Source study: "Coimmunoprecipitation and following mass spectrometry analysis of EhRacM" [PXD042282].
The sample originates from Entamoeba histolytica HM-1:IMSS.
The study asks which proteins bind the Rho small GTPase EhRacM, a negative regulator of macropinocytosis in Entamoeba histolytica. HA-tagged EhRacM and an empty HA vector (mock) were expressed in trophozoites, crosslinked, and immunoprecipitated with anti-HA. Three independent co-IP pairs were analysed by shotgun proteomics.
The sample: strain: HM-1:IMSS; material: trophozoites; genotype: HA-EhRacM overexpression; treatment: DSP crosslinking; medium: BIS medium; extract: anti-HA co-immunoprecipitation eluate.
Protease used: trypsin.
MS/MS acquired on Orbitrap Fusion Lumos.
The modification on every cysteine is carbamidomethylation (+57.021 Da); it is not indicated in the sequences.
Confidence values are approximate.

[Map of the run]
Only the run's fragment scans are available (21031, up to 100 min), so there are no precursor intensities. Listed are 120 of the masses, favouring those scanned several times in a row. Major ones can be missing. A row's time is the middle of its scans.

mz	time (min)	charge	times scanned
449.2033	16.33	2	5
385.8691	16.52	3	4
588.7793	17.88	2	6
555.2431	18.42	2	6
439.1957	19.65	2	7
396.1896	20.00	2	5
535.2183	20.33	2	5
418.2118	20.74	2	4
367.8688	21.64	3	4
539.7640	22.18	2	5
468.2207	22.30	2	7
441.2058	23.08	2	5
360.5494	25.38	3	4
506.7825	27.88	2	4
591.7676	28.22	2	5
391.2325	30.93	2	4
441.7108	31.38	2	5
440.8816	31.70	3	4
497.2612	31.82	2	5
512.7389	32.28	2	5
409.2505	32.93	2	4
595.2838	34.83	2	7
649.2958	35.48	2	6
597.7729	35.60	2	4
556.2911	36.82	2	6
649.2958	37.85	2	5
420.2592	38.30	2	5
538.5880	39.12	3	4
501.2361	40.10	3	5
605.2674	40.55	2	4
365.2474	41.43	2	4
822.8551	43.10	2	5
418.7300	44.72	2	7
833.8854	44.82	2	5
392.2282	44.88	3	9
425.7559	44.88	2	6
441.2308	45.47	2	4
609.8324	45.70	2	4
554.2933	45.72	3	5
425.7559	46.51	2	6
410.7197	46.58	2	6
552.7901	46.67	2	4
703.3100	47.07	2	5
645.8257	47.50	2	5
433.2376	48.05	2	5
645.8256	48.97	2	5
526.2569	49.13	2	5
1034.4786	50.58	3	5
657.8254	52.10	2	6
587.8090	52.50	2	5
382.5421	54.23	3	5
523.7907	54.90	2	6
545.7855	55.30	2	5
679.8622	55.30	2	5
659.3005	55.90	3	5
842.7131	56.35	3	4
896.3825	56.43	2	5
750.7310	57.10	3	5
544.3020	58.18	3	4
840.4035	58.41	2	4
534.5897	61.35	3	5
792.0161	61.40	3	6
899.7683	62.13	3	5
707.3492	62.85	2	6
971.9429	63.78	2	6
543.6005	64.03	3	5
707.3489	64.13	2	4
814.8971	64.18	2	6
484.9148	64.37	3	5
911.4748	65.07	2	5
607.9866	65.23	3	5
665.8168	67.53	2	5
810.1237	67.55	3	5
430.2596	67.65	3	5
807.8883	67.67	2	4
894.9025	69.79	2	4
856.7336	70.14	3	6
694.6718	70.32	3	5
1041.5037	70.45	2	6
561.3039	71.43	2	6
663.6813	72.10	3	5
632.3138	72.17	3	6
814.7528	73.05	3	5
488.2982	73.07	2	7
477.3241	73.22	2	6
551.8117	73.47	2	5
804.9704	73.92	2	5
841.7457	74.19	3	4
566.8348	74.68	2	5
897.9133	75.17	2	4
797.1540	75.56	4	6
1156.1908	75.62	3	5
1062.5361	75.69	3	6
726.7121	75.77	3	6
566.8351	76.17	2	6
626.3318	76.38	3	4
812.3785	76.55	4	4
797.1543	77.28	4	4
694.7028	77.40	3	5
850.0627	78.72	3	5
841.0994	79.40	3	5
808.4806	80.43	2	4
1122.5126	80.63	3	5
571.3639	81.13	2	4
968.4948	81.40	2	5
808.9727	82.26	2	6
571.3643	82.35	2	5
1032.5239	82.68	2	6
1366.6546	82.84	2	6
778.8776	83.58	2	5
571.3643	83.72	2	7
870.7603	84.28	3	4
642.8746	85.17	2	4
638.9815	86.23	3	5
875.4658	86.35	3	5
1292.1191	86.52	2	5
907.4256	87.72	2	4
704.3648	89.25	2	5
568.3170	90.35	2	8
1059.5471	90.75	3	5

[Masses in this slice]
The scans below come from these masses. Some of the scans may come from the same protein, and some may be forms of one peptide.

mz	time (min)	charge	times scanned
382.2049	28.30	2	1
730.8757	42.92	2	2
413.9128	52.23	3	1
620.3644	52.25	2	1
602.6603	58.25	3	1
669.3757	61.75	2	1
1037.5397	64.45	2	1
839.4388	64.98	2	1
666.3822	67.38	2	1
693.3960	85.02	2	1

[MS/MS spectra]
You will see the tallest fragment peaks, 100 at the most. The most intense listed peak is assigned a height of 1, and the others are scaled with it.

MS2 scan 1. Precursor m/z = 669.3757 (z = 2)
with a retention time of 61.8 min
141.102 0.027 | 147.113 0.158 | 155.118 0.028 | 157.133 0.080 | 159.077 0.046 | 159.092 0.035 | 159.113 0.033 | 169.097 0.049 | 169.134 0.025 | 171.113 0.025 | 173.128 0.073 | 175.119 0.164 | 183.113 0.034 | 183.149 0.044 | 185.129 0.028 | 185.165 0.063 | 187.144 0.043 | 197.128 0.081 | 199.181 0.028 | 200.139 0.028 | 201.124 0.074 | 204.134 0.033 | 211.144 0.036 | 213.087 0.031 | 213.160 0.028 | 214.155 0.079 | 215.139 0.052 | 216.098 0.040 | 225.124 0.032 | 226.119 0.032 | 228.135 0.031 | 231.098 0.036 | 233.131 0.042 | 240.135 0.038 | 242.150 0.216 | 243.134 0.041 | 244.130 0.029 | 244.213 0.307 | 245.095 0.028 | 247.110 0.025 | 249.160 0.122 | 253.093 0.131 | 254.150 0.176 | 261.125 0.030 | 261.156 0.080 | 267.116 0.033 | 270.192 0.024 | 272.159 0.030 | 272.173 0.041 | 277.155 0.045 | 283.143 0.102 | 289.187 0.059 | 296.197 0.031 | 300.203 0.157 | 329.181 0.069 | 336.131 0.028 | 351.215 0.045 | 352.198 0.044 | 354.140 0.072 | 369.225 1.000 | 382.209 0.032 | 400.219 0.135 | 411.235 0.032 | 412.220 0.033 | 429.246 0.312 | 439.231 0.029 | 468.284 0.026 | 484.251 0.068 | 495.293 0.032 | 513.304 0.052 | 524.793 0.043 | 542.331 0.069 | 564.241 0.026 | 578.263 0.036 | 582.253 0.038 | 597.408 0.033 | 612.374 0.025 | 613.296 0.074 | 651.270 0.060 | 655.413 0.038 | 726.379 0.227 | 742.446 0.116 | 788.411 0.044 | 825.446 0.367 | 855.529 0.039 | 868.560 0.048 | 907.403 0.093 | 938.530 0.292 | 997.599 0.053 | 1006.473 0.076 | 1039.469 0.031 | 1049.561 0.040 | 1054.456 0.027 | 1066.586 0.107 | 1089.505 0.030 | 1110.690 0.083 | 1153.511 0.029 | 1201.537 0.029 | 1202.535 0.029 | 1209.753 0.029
Best hit: ASIQIVIEDPPR
Estimated probability: 99%
Fragment annotation: 175.119 (y1+), 272.173 (y2+), 369.225 (y3+), 484.251 (y4+), 613.296 (y5+), 726.379 (y6+), 825.446 (y7+), 938.530 (y8+), 159.077 (b2+), 272.159 (b3+), 400.219 (b4+), 513.304 (b5+), 612.374 (b6+), 1066.586 (b10+), 351.215 (y3-H2O+), 352.198 (y3-NH3+), 524.793 (y9-H2O++), 254.150 (b3-H2O+), 382.209 (b4-H2O+), 495.293 (b5-H2O+), 1049.561 (b10-NH3+), 329.181 (SIQ internal)

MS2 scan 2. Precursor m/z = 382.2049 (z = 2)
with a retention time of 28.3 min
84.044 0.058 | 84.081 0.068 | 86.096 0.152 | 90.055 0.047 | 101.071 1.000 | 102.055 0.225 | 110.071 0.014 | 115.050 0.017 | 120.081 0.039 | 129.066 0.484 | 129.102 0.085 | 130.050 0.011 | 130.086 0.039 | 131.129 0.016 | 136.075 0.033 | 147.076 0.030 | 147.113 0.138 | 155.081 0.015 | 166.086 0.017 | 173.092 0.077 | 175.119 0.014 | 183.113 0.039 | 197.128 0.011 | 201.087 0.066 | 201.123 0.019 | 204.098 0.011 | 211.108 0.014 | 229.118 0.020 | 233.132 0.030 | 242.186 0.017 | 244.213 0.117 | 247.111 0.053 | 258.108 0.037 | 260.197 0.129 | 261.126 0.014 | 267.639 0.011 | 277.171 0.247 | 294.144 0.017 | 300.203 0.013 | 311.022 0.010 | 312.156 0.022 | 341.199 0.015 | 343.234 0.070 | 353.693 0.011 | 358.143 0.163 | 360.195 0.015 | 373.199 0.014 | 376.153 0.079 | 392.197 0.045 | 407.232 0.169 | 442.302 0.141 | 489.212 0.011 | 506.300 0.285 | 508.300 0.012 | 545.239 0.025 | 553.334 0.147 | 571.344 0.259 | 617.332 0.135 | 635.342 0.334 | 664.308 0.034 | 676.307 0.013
Best hit: GAEVM(ox)LK
Estimated probability: 99%
Fragment annotation: 147.113 (y1+), 260.197 (y2+), 407.232 (y3+), 506.300 (y4+), 635.342 (y5+), 353.693 (y6++), 129.066 (b2+), 258.108 (b3+), 129.102 (y1-H2O+), 130.086 (y1-NH3+), 242.186 (y2-H2O+), 343.234 (y3-CH4SO+), 442.302 (y4-CH4SO+), 571.344 (y5-CH4SO+), 617.332 (y5-H2O+), 101.071 (a2+), 373.199 (prec-H2O++), 173.092 (AE-CO internal), 201.087 (AE internal), 201.123 (EV-CO internal), 211.108 (EV-H2O internal), 229.118 (EV internal), 233.132 (M(ox)L-CO internal), 247.111 (VM(ox) internal), 261.126 (M(ox)L internal), 358.143 (EVM(ox)-H2O internal), 360.195 (VM(ox)L internal), 376.153 (EVM(ox) internal), 84.044 (E-H2O immonium), 84.081 (K-NH3 immonium), 86.096 (L/I immonium), 102.055 (E immonium)

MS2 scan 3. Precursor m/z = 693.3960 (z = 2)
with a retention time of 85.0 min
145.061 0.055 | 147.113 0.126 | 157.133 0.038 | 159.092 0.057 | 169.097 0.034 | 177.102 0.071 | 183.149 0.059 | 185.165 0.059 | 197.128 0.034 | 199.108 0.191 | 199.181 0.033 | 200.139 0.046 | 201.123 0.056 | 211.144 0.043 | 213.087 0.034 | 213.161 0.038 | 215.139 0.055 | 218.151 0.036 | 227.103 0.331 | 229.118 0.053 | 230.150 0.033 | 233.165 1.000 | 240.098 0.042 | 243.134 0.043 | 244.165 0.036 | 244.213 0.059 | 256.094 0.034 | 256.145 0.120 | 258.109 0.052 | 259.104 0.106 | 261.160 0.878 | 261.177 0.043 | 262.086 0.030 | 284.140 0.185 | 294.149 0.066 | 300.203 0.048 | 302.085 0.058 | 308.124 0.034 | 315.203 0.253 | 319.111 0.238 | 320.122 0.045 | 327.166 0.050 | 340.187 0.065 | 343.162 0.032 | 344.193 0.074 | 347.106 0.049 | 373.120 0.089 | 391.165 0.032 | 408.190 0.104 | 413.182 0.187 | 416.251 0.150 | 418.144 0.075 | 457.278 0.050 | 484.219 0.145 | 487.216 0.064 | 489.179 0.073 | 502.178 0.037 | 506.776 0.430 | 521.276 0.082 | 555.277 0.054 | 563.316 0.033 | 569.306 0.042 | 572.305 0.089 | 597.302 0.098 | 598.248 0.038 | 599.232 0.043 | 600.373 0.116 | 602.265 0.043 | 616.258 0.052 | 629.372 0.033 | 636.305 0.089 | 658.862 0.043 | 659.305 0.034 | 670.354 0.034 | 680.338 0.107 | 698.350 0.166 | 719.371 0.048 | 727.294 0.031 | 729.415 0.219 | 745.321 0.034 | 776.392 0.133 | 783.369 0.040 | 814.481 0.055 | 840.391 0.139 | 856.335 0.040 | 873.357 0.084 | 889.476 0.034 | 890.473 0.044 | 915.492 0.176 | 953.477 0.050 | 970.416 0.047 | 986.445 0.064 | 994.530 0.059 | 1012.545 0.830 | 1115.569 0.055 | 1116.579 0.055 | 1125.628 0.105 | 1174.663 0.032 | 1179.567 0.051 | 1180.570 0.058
Best hit: FIIPWEALTPAK
Estimated probability: 99%
Fragment annotation: 147.113 (y1+), 218.151 (y2+), 315.203 (y3+), 416.251 (y4+), 600.373 (y6+), 729.415 (y7+), 915.492 (y8+), 1012.545 (y9+), 506.776 (y9++), 1125.628 (y10+), 563.316 (y10++), 261.160 (b2+), 200.139 (y2-H2O+), 201.123 (y2-NH3+), 994.530 (y9-H2O+), 233.165 (a2+), 169.097 (PA internal), 183.149 (IP-CO internal), 197.128 (LT-H2O internal), 199.108 (TP internal), 211.144 (IP internal), 215.139 (LT internal), 256.145 (PW-CO internal), 284.140 (PW internal), 413.182 (PWE internal), 484.219 (PWEA internal), 597.302 (PWEAL internal), 698.350 (PWEALT internal), 159.092 (W immonium)

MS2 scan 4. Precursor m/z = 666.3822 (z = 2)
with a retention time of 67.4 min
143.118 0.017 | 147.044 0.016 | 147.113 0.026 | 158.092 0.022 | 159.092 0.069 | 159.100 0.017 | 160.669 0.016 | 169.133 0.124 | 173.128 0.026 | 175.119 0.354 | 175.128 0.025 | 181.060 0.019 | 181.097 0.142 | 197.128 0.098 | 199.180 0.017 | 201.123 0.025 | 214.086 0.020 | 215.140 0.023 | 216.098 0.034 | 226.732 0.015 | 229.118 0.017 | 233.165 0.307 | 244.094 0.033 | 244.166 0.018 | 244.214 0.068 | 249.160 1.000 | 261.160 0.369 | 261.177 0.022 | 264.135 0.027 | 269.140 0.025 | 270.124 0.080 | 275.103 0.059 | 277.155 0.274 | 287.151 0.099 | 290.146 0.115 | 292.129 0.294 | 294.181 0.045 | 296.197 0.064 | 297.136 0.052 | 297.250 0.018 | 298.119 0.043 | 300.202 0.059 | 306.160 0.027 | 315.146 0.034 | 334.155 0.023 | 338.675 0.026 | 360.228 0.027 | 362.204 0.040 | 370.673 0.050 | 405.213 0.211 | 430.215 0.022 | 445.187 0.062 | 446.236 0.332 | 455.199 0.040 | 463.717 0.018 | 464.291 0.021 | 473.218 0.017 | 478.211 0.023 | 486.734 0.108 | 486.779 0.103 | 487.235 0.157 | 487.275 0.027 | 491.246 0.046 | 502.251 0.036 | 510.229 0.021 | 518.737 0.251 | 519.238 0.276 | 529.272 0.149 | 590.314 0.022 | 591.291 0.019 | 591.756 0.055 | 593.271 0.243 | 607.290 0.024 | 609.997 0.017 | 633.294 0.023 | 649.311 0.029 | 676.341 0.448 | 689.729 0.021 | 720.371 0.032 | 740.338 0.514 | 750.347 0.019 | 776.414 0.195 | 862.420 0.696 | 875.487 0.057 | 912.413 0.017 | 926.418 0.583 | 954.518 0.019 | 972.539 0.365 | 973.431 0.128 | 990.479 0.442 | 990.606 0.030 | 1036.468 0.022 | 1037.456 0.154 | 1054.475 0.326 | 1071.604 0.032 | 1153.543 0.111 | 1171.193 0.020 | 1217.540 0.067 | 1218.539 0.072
Best hit: LFVPVVSVENTK
Estimated probability: 90%
Fragment annotation: 147.113 (y1+), 362.204 (y3+), 491.246 (y4+), 590.314 (y5+), 776.414 (y7+), 875.487 (y8+), 972.539 (y9+), 1071.604 (y10+), 261.160 (b2+), 360.228 (b3+), 954.518 (y9-H2O+), 233.165 (a2+)
Probable second peptide in the scan: IYQWFM(ox)GVDR, charge 2, m/z 665.82; its peaks: 175.119 (y1+), 277.155 (b2+), 290.146 (y2+), 405.213 (b3+), 446.236 (y4+), 591.291 (b4+), 593.271 (y5+), 740.338 (y6+), 926.418 (y7+), 1054.475 (y8+), 1217.540 (y9+)

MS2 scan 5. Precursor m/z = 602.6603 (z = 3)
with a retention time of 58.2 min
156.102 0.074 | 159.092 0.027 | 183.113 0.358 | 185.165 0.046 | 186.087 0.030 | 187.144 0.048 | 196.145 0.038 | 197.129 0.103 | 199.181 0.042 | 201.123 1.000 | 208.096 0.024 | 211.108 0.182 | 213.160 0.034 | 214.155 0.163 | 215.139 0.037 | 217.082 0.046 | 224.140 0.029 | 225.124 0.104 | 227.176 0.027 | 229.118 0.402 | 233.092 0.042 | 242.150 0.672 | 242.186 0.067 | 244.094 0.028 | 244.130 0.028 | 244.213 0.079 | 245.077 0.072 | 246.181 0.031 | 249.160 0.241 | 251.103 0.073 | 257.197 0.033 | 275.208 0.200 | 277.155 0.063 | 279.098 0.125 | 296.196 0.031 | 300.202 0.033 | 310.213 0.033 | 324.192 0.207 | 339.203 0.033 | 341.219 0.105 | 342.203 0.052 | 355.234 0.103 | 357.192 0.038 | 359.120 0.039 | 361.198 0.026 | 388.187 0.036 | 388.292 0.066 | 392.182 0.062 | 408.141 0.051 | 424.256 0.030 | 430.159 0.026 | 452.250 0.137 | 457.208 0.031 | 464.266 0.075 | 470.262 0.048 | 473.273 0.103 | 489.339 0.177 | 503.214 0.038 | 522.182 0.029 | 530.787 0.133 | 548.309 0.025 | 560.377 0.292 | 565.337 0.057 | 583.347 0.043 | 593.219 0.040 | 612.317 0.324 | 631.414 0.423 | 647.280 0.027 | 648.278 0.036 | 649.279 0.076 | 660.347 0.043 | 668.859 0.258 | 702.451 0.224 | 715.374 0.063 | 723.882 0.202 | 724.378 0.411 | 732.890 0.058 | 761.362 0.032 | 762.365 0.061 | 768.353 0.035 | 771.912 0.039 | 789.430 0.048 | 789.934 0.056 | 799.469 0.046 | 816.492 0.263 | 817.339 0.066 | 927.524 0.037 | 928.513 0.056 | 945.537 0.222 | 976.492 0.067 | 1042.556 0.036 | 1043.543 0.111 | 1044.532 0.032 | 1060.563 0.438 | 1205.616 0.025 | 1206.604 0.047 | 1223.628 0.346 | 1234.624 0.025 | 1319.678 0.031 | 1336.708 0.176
Best hit: EVLQLYDENAAATLKK
Estimated probability: 99%
Fragment annotation: 275.208 (y2+), 388.292 (y3+), 489.339 (y4+), 560.377 (y5+), 631.414 (y6+), 702.451 (y7+), 816.492 (y8+), 945.537 (y9+), 473.273 (y9++), 1060.563 (y10+), 530.787 (y10++), 1223.628 (y11+), 612.317 (y11++), 1336.708 (y12+), 668.859 (y12++), 732.890 (y13++), 789.430 (y14++), 229.118 (b2+), 342.203 (b3+), 470.262 (b4+), 583.347 (b5+), 257.197 (y2-H2O+), 799.469 (y8-NH3+), 927.524 (y9-H2O+), 928.513 (y9-NH3+), 464.266 (y9-H2O++), 1042.556 (y10-H2O+), 1043.543 (y10-NH3+), 1205.616 (y11-H2O+), 1206.604 (y11-NH3+), 1319.678 (y12-NH3+), 660.347 (y12-NH3++), 723.882 (y13-H2O++), 724.378 (y13-NH3++), 211.108 (b2-H2O+), 324.192 (b3-H2O+), 452.250 (b4-H2O+), 565.337 (b5-H2O+), 201.123 (a2+), 185.165 (VL-CO internal), 186.087 (NA internal), 187.144 (TL-CO internal), 197.129 (TL-H2O internal), 213.160 (VL internal), 214.155 (LQ-CO internal), 215.139 (TL internal), 217.082 (DE-CO internal), 242.150 (LQ internal), 242.186 (LK internal), 244.094 (EN internal), 244.130 (AAT internal), 245.077 (DE internal), 249.160 (LY-CO internal), 251.103 (YD-CO internal), 277.155 (LY internal), 279.098 (YD internal), 341.219 (VLQ internal), 355.234 (LQL internal), 359.120 (DEN internal), 392.182 (LYD internal), 408.141 (YDE internal), 430.159 (DENA internal), 522.182 (YDEN internal), 789.934 (y14++ isotope)

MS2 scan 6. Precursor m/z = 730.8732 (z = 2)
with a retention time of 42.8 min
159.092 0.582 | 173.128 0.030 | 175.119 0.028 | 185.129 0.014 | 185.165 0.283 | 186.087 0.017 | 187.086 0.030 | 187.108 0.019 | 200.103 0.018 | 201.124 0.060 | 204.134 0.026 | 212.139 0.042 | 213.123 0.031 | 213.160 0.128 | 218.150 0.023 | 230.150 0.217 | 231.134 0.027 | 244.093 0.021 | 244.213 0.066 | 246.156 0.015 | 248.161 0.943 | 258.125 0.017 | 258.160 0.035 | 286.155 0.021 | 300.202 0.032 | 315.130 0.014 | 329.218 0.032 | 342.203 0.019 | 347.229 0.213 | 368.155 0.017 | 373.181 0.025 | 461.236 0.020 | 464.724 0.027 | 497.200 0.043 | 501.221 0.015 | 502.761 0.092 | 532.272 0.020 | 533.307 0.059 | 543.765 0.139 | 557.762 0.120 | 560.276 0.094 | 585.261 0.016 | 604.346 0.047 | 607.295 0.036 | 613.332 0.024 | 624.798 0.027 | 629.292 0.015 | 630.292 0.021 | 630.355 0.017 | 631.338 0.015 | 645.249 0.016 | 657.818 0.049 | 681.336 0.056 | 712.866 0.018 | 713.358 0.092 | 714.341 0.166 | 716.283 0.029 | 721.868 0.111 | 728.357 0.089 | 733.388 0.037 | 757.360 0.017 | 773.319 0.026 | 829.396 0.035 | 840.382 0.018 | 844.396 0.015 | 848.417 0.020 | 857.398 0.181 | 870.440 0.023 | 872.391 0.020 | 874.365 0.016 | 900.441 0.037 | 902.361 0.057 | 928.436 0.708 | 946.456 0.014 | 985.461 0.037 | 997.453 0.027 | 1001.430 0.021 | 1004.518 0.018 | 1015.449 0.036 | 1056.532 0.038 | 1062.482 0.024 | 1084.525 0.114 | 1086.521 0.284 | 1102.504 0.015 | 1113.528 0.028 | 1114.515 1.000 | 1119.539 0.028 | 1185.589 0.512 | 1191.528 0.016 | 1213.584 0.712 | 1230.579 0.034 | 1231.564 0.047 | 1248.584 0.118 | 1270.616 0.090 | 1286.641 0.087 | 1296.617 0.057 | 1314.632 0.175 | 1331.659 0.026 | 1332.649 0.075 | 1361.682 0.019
Best hit: VIEDRDEAWVTK
Estimated probability: 99%
Fragment annotation: 248.161 (y2+), 347.229 (y3+), 533.307 (y4+), 604.346 (y5+), 733.388 (y6+), 848.417 (y7+), 1004.518 (y8+), 502.761 (y8++), 1119.539 (y9+), 560.276 (y9++), 1248.584 (y10+), 624.798 (y10++), 681.336 (y11++), 213.160 (b2+), 342.203 (b3+), 613.332 (b5+), 728.357 (b6+), 857.398 (b7+), 928.436 (b8+), 464.724 (b8++), 1114.515 (b9+), 557.762 (b9++), 1213.584 (b10+), 607.295 (b10++), 1314.632 (b11+), 657.818 (b11++), 230.150 (y2-H2O+), 231.134 (y2-NH3+), 329.218 (y3-H2O+), 1230.579 (y10-H2O+), 1231.564 (y10-NH3+), 1296.617 (b11-H2O+), 185.165 (a2+), 900.441 (a8+), 1086.521 (a9+), 1185.589 (a10+), 1286.641 (a11+), 721.868 (prec-H2O++), 173.128 (VT-CO internal), 201.124 (VT internal), 258.125 (AW internal), 258.160 (WV-CO internal), 286.155 (WV internal), 159.092 (W immonium)

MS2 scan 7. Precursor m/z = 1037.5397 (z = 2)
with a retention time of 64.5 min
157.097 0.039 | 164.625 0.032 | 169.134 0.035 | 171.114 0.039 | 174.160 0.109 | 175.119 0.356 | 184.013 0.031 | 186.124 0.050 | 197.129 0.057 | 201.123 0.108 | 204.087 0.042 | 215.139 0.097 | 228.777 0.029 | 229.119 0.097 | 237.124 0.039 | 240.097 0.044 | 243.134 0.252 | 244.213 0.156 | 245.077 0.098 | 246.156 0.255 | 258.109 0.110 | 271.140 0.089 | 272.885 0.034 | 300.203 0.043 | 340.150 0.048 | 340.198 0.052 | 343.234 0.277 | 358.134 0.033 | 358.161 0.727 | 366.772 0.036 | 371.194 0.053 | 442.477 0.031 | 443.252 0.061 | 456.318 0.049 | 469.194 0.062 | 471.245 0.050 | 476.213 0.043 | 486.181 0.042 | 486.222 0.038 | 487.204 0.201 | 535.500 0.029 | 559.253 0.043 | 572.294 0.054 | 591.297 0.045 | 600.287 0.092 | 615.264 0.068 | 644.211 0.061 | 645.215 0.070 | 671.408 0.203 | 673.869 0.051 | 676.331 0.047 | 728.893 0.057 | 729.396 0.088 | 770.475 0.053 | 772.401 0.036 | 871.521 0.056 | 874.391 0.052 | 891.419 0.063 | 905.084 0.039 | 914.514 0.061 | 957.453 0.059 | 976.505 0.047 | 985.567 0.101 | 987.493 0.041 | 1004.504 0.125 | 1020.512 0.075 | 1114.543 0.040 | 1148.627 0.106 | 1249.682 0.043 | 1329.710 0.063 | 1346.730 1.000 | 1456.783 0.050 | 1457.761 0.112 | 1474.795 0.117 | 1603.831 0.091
Best hit: IEDLEQPTYNTVSQLPVK
Estimated probability: 99%
Fragment annotation: 343.234 (y3+), 456.318 (y4+), 671.408 (y6+), 770.475 (y7+), 871.521 (y8+), 985.567 (y9+), 1148.627 (y10+), 1249.682 (y11+), 1346.730 (y12+), 673.869 (y12++), 1474.795 (y13+), 1603.831 (y14+), 243.134 (b2+), 358.161 (b3+), 471.245 (b4+), 600.287 (b5+), 1329.710 (y12-NH3+), 1456.783 (y13-H2O+), 1457.761 (y13-NH3+), 728.893 (y13-H2O++), 340.150 (b3-H2O+), 215.139 (a2+), 443.252 (a4+), 572.294 (a5+), 169.134 (PV-CO internal), 197.129 (PV internal), 201.123 (TV internal), 229.119 (DL internal), 240.097 (EQ-H2O internal), 245.077 (ED internal), 258.109 (EQ internal), 371.194 (LEQ internal), 476.213 (PTYN internal), 486.222 (DLEQ internal), 487.204 (EDLE internal), 676.331 (PTYNTV internal), 729.396 (y13-H2O++ isotope)

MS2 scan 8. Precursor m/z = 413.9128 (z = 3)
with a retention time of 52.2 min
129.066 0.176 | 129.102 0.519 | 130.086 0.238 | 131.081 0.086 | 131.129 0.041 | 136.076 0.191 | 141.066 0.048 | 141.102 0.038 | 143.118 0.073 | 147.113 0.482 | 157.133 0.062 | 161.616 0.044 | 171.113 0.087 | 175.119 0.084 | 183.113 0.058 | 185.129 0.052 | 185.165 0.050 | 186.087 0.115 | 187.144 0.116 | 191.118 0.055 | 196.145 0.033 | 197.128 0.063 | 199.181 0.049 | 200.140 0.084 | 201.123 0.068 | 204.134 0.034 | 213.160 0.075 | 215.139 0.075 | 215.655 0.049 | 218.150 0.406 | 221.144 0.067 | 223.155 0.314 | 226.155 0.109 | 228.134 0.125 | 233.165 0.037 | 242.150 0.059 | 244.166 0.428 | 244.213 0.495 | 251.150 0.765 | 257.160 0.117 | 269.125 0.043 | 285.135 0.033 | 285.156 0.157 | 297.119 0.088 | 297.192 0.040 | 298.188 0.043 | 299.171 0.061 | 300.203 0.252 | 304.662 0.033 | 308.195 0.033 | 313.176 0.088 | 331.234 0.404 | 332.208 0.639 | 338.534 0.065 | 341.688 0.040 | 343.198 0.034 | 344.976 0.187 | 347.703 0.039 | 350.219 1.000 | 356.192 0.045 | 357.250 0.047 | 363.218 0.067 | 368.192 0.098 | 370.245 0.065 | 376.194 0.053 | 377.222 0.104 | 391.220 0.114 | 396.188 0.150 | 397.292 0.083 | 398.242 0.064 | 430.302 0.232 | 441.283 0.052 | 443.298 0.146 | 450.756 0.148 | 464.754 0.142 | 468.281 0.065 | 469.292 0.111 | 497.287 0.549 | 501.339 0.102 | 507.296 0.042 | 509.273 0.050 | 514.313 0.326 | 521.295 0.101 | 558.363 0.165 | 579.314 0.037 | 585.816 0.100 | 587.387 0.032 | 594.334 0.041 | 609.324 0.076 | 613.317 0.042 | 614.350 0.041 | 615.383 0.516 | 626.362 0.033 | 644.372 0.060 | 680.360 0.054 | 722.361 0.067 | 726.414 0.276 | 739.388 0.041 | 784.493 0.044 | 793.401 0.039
Best hit: HLVFQGGAVLAK
Estimated probability: 99%
Fragment annotation: 147.113 (y1+), 218.150 (y2+), 331.234 (y3+), 430.302 (y4+), 215.655 (y4++), 501.339 (y5+), 558.363 (y6+), 615.383 (y7+), 308.195 (y7++), 251.150 (b2+), 350.219 (b3+), 497.287 (b4+), 313.176 (b5++), 341.688 (b6++), 739.388 (b7+), 129.102 (y1-H2O+), 130.086 (y1-NH3+), 200.140 (y2-H2O+), 201.123 (y2-NH3+), 726.414 (y8-NH3+), 332.208 (b3-H2O+), 304.662 (b5-NH3++), 722.361 (b7-NH3+), 793.401 (b8-NH3+), 223.155 (a2+), 469.292 (a4+), 129.066 (GA internal), 143.118 (AV-CO internal), 157.133 (LA-CO internal), 171.113 (AV internal), 185.129 (LA internal), 185.165 (LV-CO internal), 186.087 (QG internal), 213.160 (LV internal), 228.134 (GAV internal), 285.156 (GGAV internal)

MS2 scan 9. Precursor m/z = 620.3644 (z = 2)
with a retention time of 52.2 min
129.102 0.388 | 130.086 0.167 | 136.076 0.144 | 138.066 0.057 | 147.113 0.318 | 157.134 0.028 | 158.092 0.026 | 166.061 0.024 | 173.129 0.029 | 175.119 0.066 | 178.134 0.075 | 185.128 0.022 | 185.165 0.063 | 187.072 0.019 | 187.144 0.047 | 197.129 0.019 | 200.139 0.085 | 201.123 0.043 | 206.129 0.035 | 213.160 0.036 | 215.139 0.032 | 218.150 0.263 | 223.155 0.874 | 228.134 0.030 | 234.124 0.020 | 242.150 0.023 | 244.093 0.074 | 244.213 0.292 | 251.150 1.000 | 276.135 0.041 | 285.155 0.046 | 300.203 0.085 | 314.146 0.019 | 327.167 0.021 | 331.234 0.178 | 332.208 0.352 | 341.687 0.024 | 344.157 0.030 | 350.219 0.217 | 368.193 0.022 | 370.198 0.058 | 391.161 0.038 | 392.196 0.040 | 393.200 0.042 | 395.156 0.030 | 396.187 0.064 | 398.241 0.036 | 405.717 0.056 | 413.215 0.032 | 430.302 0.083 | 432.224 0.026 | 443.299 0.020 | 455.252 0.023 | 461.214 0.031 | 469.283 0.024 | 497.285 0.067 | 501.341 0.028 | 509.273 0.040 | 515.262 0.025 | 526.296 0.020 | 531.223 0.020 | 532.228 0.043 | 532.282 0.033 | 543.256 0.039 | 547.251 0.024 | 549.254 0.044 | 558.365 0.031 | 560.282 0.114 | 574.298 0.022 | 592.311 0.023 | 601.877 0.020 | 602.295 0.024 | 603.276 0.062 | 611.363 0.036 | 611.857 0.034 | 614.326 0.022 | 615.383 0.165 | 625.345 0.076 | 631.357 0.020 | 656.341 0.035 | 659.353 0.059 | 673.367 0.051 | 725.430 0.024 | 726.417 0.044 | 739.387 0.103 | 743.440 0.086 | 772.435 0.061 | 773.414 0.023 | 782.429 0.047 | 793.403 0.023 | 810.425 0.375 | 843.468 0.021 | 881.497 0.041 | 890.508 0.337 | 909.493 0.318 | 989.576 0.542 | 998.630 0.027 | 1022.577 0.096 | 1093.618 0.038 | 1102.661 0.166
The same neutral mass as scan 8, at another charge and at about the same time. Shared peaks include that scan's b7+, y1+, y2+, y3+, y4+, y5+, y6+ and y7+.
Best hit: HLVFQGGAVLAK
Estimated probability: 99%
Fragment annotation: 147.113 (y1+), 218.150 (y2+), 331.234 (y3+), 430.302 (y4+), 501.341 (y5+), 558.365 (y6+), 615.383 (y7+), 743.440 (y8+), 890.508 (y9+), 989.576 (y10+), 1102.661 (y11+), 251.150 (b2+), 350.219 (b3+), 497.285 (b4+), 625.345 (b5+), 341.687 (b6++), 739.387 (b7+), 370.198 (b7++), 810.425 (b8+), 405.717 (b8++), 909.493 (b9+), 455.252 (b9++), 1022.577 (b10+), 1093.618 (b11+), 129.102 (y1-H2O+), 130.086 (y1-NH3+), 200.139 (y2-H2O+), 201.123 (y2-NH3+), 726.417 (y8-NH3+), 332.208 (b3-H2O+), 793.403 (b8-NH3+), 223.155 (a2+), 782.429 (a8+), 881.497 (a9+), 611.363 (prec-H2O++), 611.857 (prec-NH3++), 157.134 (LA-CO internal), 185.128 (LA internal), 185.165 (LV-CO internal), 213.160 (LV internal), 228.134 (GAV internal), 276.135 (FQ internal), 285.155 (GGAV internal), 314.146 (QGGA internal), 432.224 (VFQG internal)

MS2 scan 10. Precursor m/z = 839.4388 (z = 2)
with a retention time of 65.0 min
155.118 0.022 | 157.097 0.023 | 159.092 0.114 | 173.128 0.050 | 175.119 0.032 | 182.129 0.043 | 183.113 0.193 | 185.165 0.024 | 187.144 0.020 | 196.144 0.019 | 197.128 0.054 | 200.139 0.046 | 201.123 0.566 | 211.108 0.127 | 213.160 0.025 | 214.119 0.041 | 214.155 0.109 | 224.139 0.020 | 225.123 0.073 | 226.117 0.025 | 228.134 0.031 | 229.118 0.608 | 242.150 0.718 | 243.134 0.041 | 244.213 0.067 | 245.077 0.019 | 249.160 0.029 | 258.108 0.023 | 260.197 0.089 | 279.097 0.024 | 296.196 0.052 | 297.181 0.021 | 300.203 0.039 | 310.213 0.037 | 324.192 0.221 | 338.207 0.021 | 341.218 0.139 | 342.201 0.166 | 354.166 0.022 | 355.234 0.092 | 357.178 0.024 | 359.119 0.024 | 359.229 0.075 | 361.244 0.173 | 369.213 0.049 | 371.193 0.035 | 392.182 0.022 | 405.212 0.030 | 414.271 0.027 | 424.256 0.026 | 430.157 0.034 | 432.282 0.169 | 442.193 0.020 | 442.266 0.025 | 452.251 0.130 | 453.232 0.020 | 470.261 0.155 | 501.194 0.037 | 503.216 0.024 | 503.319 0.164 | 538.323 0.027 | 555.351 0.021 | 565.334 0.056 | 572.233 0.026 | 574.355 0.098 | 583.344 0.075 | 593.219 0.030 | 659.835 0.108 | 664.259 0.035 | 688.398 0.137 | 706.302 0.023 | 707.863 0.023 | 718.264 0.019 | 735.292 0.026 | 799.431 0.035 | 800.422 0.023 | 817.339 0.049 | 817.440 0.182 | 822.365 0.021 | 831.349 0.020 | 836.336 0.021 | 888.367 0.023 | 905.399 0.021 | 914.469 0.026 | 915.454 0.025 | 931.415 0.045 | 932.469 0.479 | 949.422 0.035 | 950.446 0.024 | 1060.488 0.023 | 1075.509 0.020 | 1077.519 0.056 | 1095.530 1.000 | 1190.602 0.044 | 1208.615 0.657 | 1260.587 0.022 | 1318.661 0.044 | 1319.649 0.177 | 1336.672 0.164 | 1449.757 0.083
Compared with scan 5, this peptide measures about 128.10 Da lighter. Recurring here: that scan's b2+, b3+, b4+ and b5+. Shifted by that mass: scan 5's y3+ to 260.197 (y2+ here), y4+ to 361.244 (y3+ here), y5+ to 432.282 (y4+ here), y6+ to 503.319 (y5+ here), y7+ to 574.355 (y6+ here).
Best hit: EVLQLYDENAAATLK
Estimated probability: 99%
Fragment annotation: 260.197 (y2+), 361.244 (y3+), 432.282 (y4+), 503.319 (y5+), 574.355 (y6+), 688.398 (y7+), 817.440 (y8+), 932.469 (y9+), 1095.530 (y10+), 1208.615 (y11+), 1336.672 (y12+), 1449.757 (y13+), 229.118 (b2+), 342.201 (b3+), 470.261 (b4+), 583.344 (b5+), 414.271 (y4-H2O+), 799.431 (y8-H2O+), 1077.519 (y10-H2O+), 1190.602 (y11-H2O+), 1318.661 (y12-H2O+), 1319.649 (y12-NH3+), 659.835 (y12-H2O++), 211.108 (b2-H2O+), 324.192 (b3-H2O+), 452.251 (b4-H2O+), 453.232 (b4-NH3+), 565.334 (b5-H2O+), 201.123 (a2+), 442.266 (a4+), 555.351 (a5+), 185.165 (VL-CO internal), 213.160 (VL internal), 214.119 (AAA internal), 214.155 (LQ-CO internal), 242.150 (LQ internal), 245.077 (DE internal), 279.097 (YD internal), 341.218 (VLQ internal), 355.234 (LQL internal), 359.119 (DEN internal), 392.182 (LYD internal), 405.212 (QLY internal), 430.157 (DENA internal)

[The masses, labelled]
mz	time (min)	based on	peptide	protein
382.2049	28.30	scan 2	GAEVM(ox)LK	Actin-related protein 2 (C4M5I6)
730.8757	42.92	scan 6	VIEDRDEAWVTK	Actin-related protein 2 (C4M5I6)
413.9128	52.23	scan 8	HLVFQGGAVLAK	Actin-related protein 2 (C4M5I6)
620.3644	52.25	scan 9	HLVFQGGAVLAK	Actin-related protein 2 (C4M5I6)
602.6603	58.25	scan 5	EVLQLYDENAAATLKK	Actin-related protein 2 (C4M5I6)
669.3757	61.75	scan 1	ASIQIVIEDPPR	Actin-related protein 2 (C4M5I6)
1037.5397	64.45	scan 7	IEDLEQPTYNTVSQLPVK	Papain family cysteine protease domain containing protein (C4M3I8)
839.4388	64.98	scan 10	EVLQLYDENAAATLK	Actin-related protein 2 (C4M5I6)
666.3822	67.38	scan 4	LFVPVVSVENTK	Papain family cysteine protease domain containing protein (C4M3I8)
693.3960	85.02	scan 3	FIIPWEALTPAK	Papain family cysteine protease domain containing protein (C4M3I8)

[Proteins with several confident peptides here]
- Scans 1, 2, 5, 6, 8, 9 and 10: 6 peptides of Actin-related protein 2 (EHI_111050, C4M5I6). These scans cover residues 313-328, 347-358, 361-384 and 391-397 of its 401 residues.
- Scans 3, 4 and 7: 3 peptides of Papain family cysteine protease domain containing protein (EHI_138460, C4M3I8). These scans cover residues 47-76 and 483-494 of its 572 residues.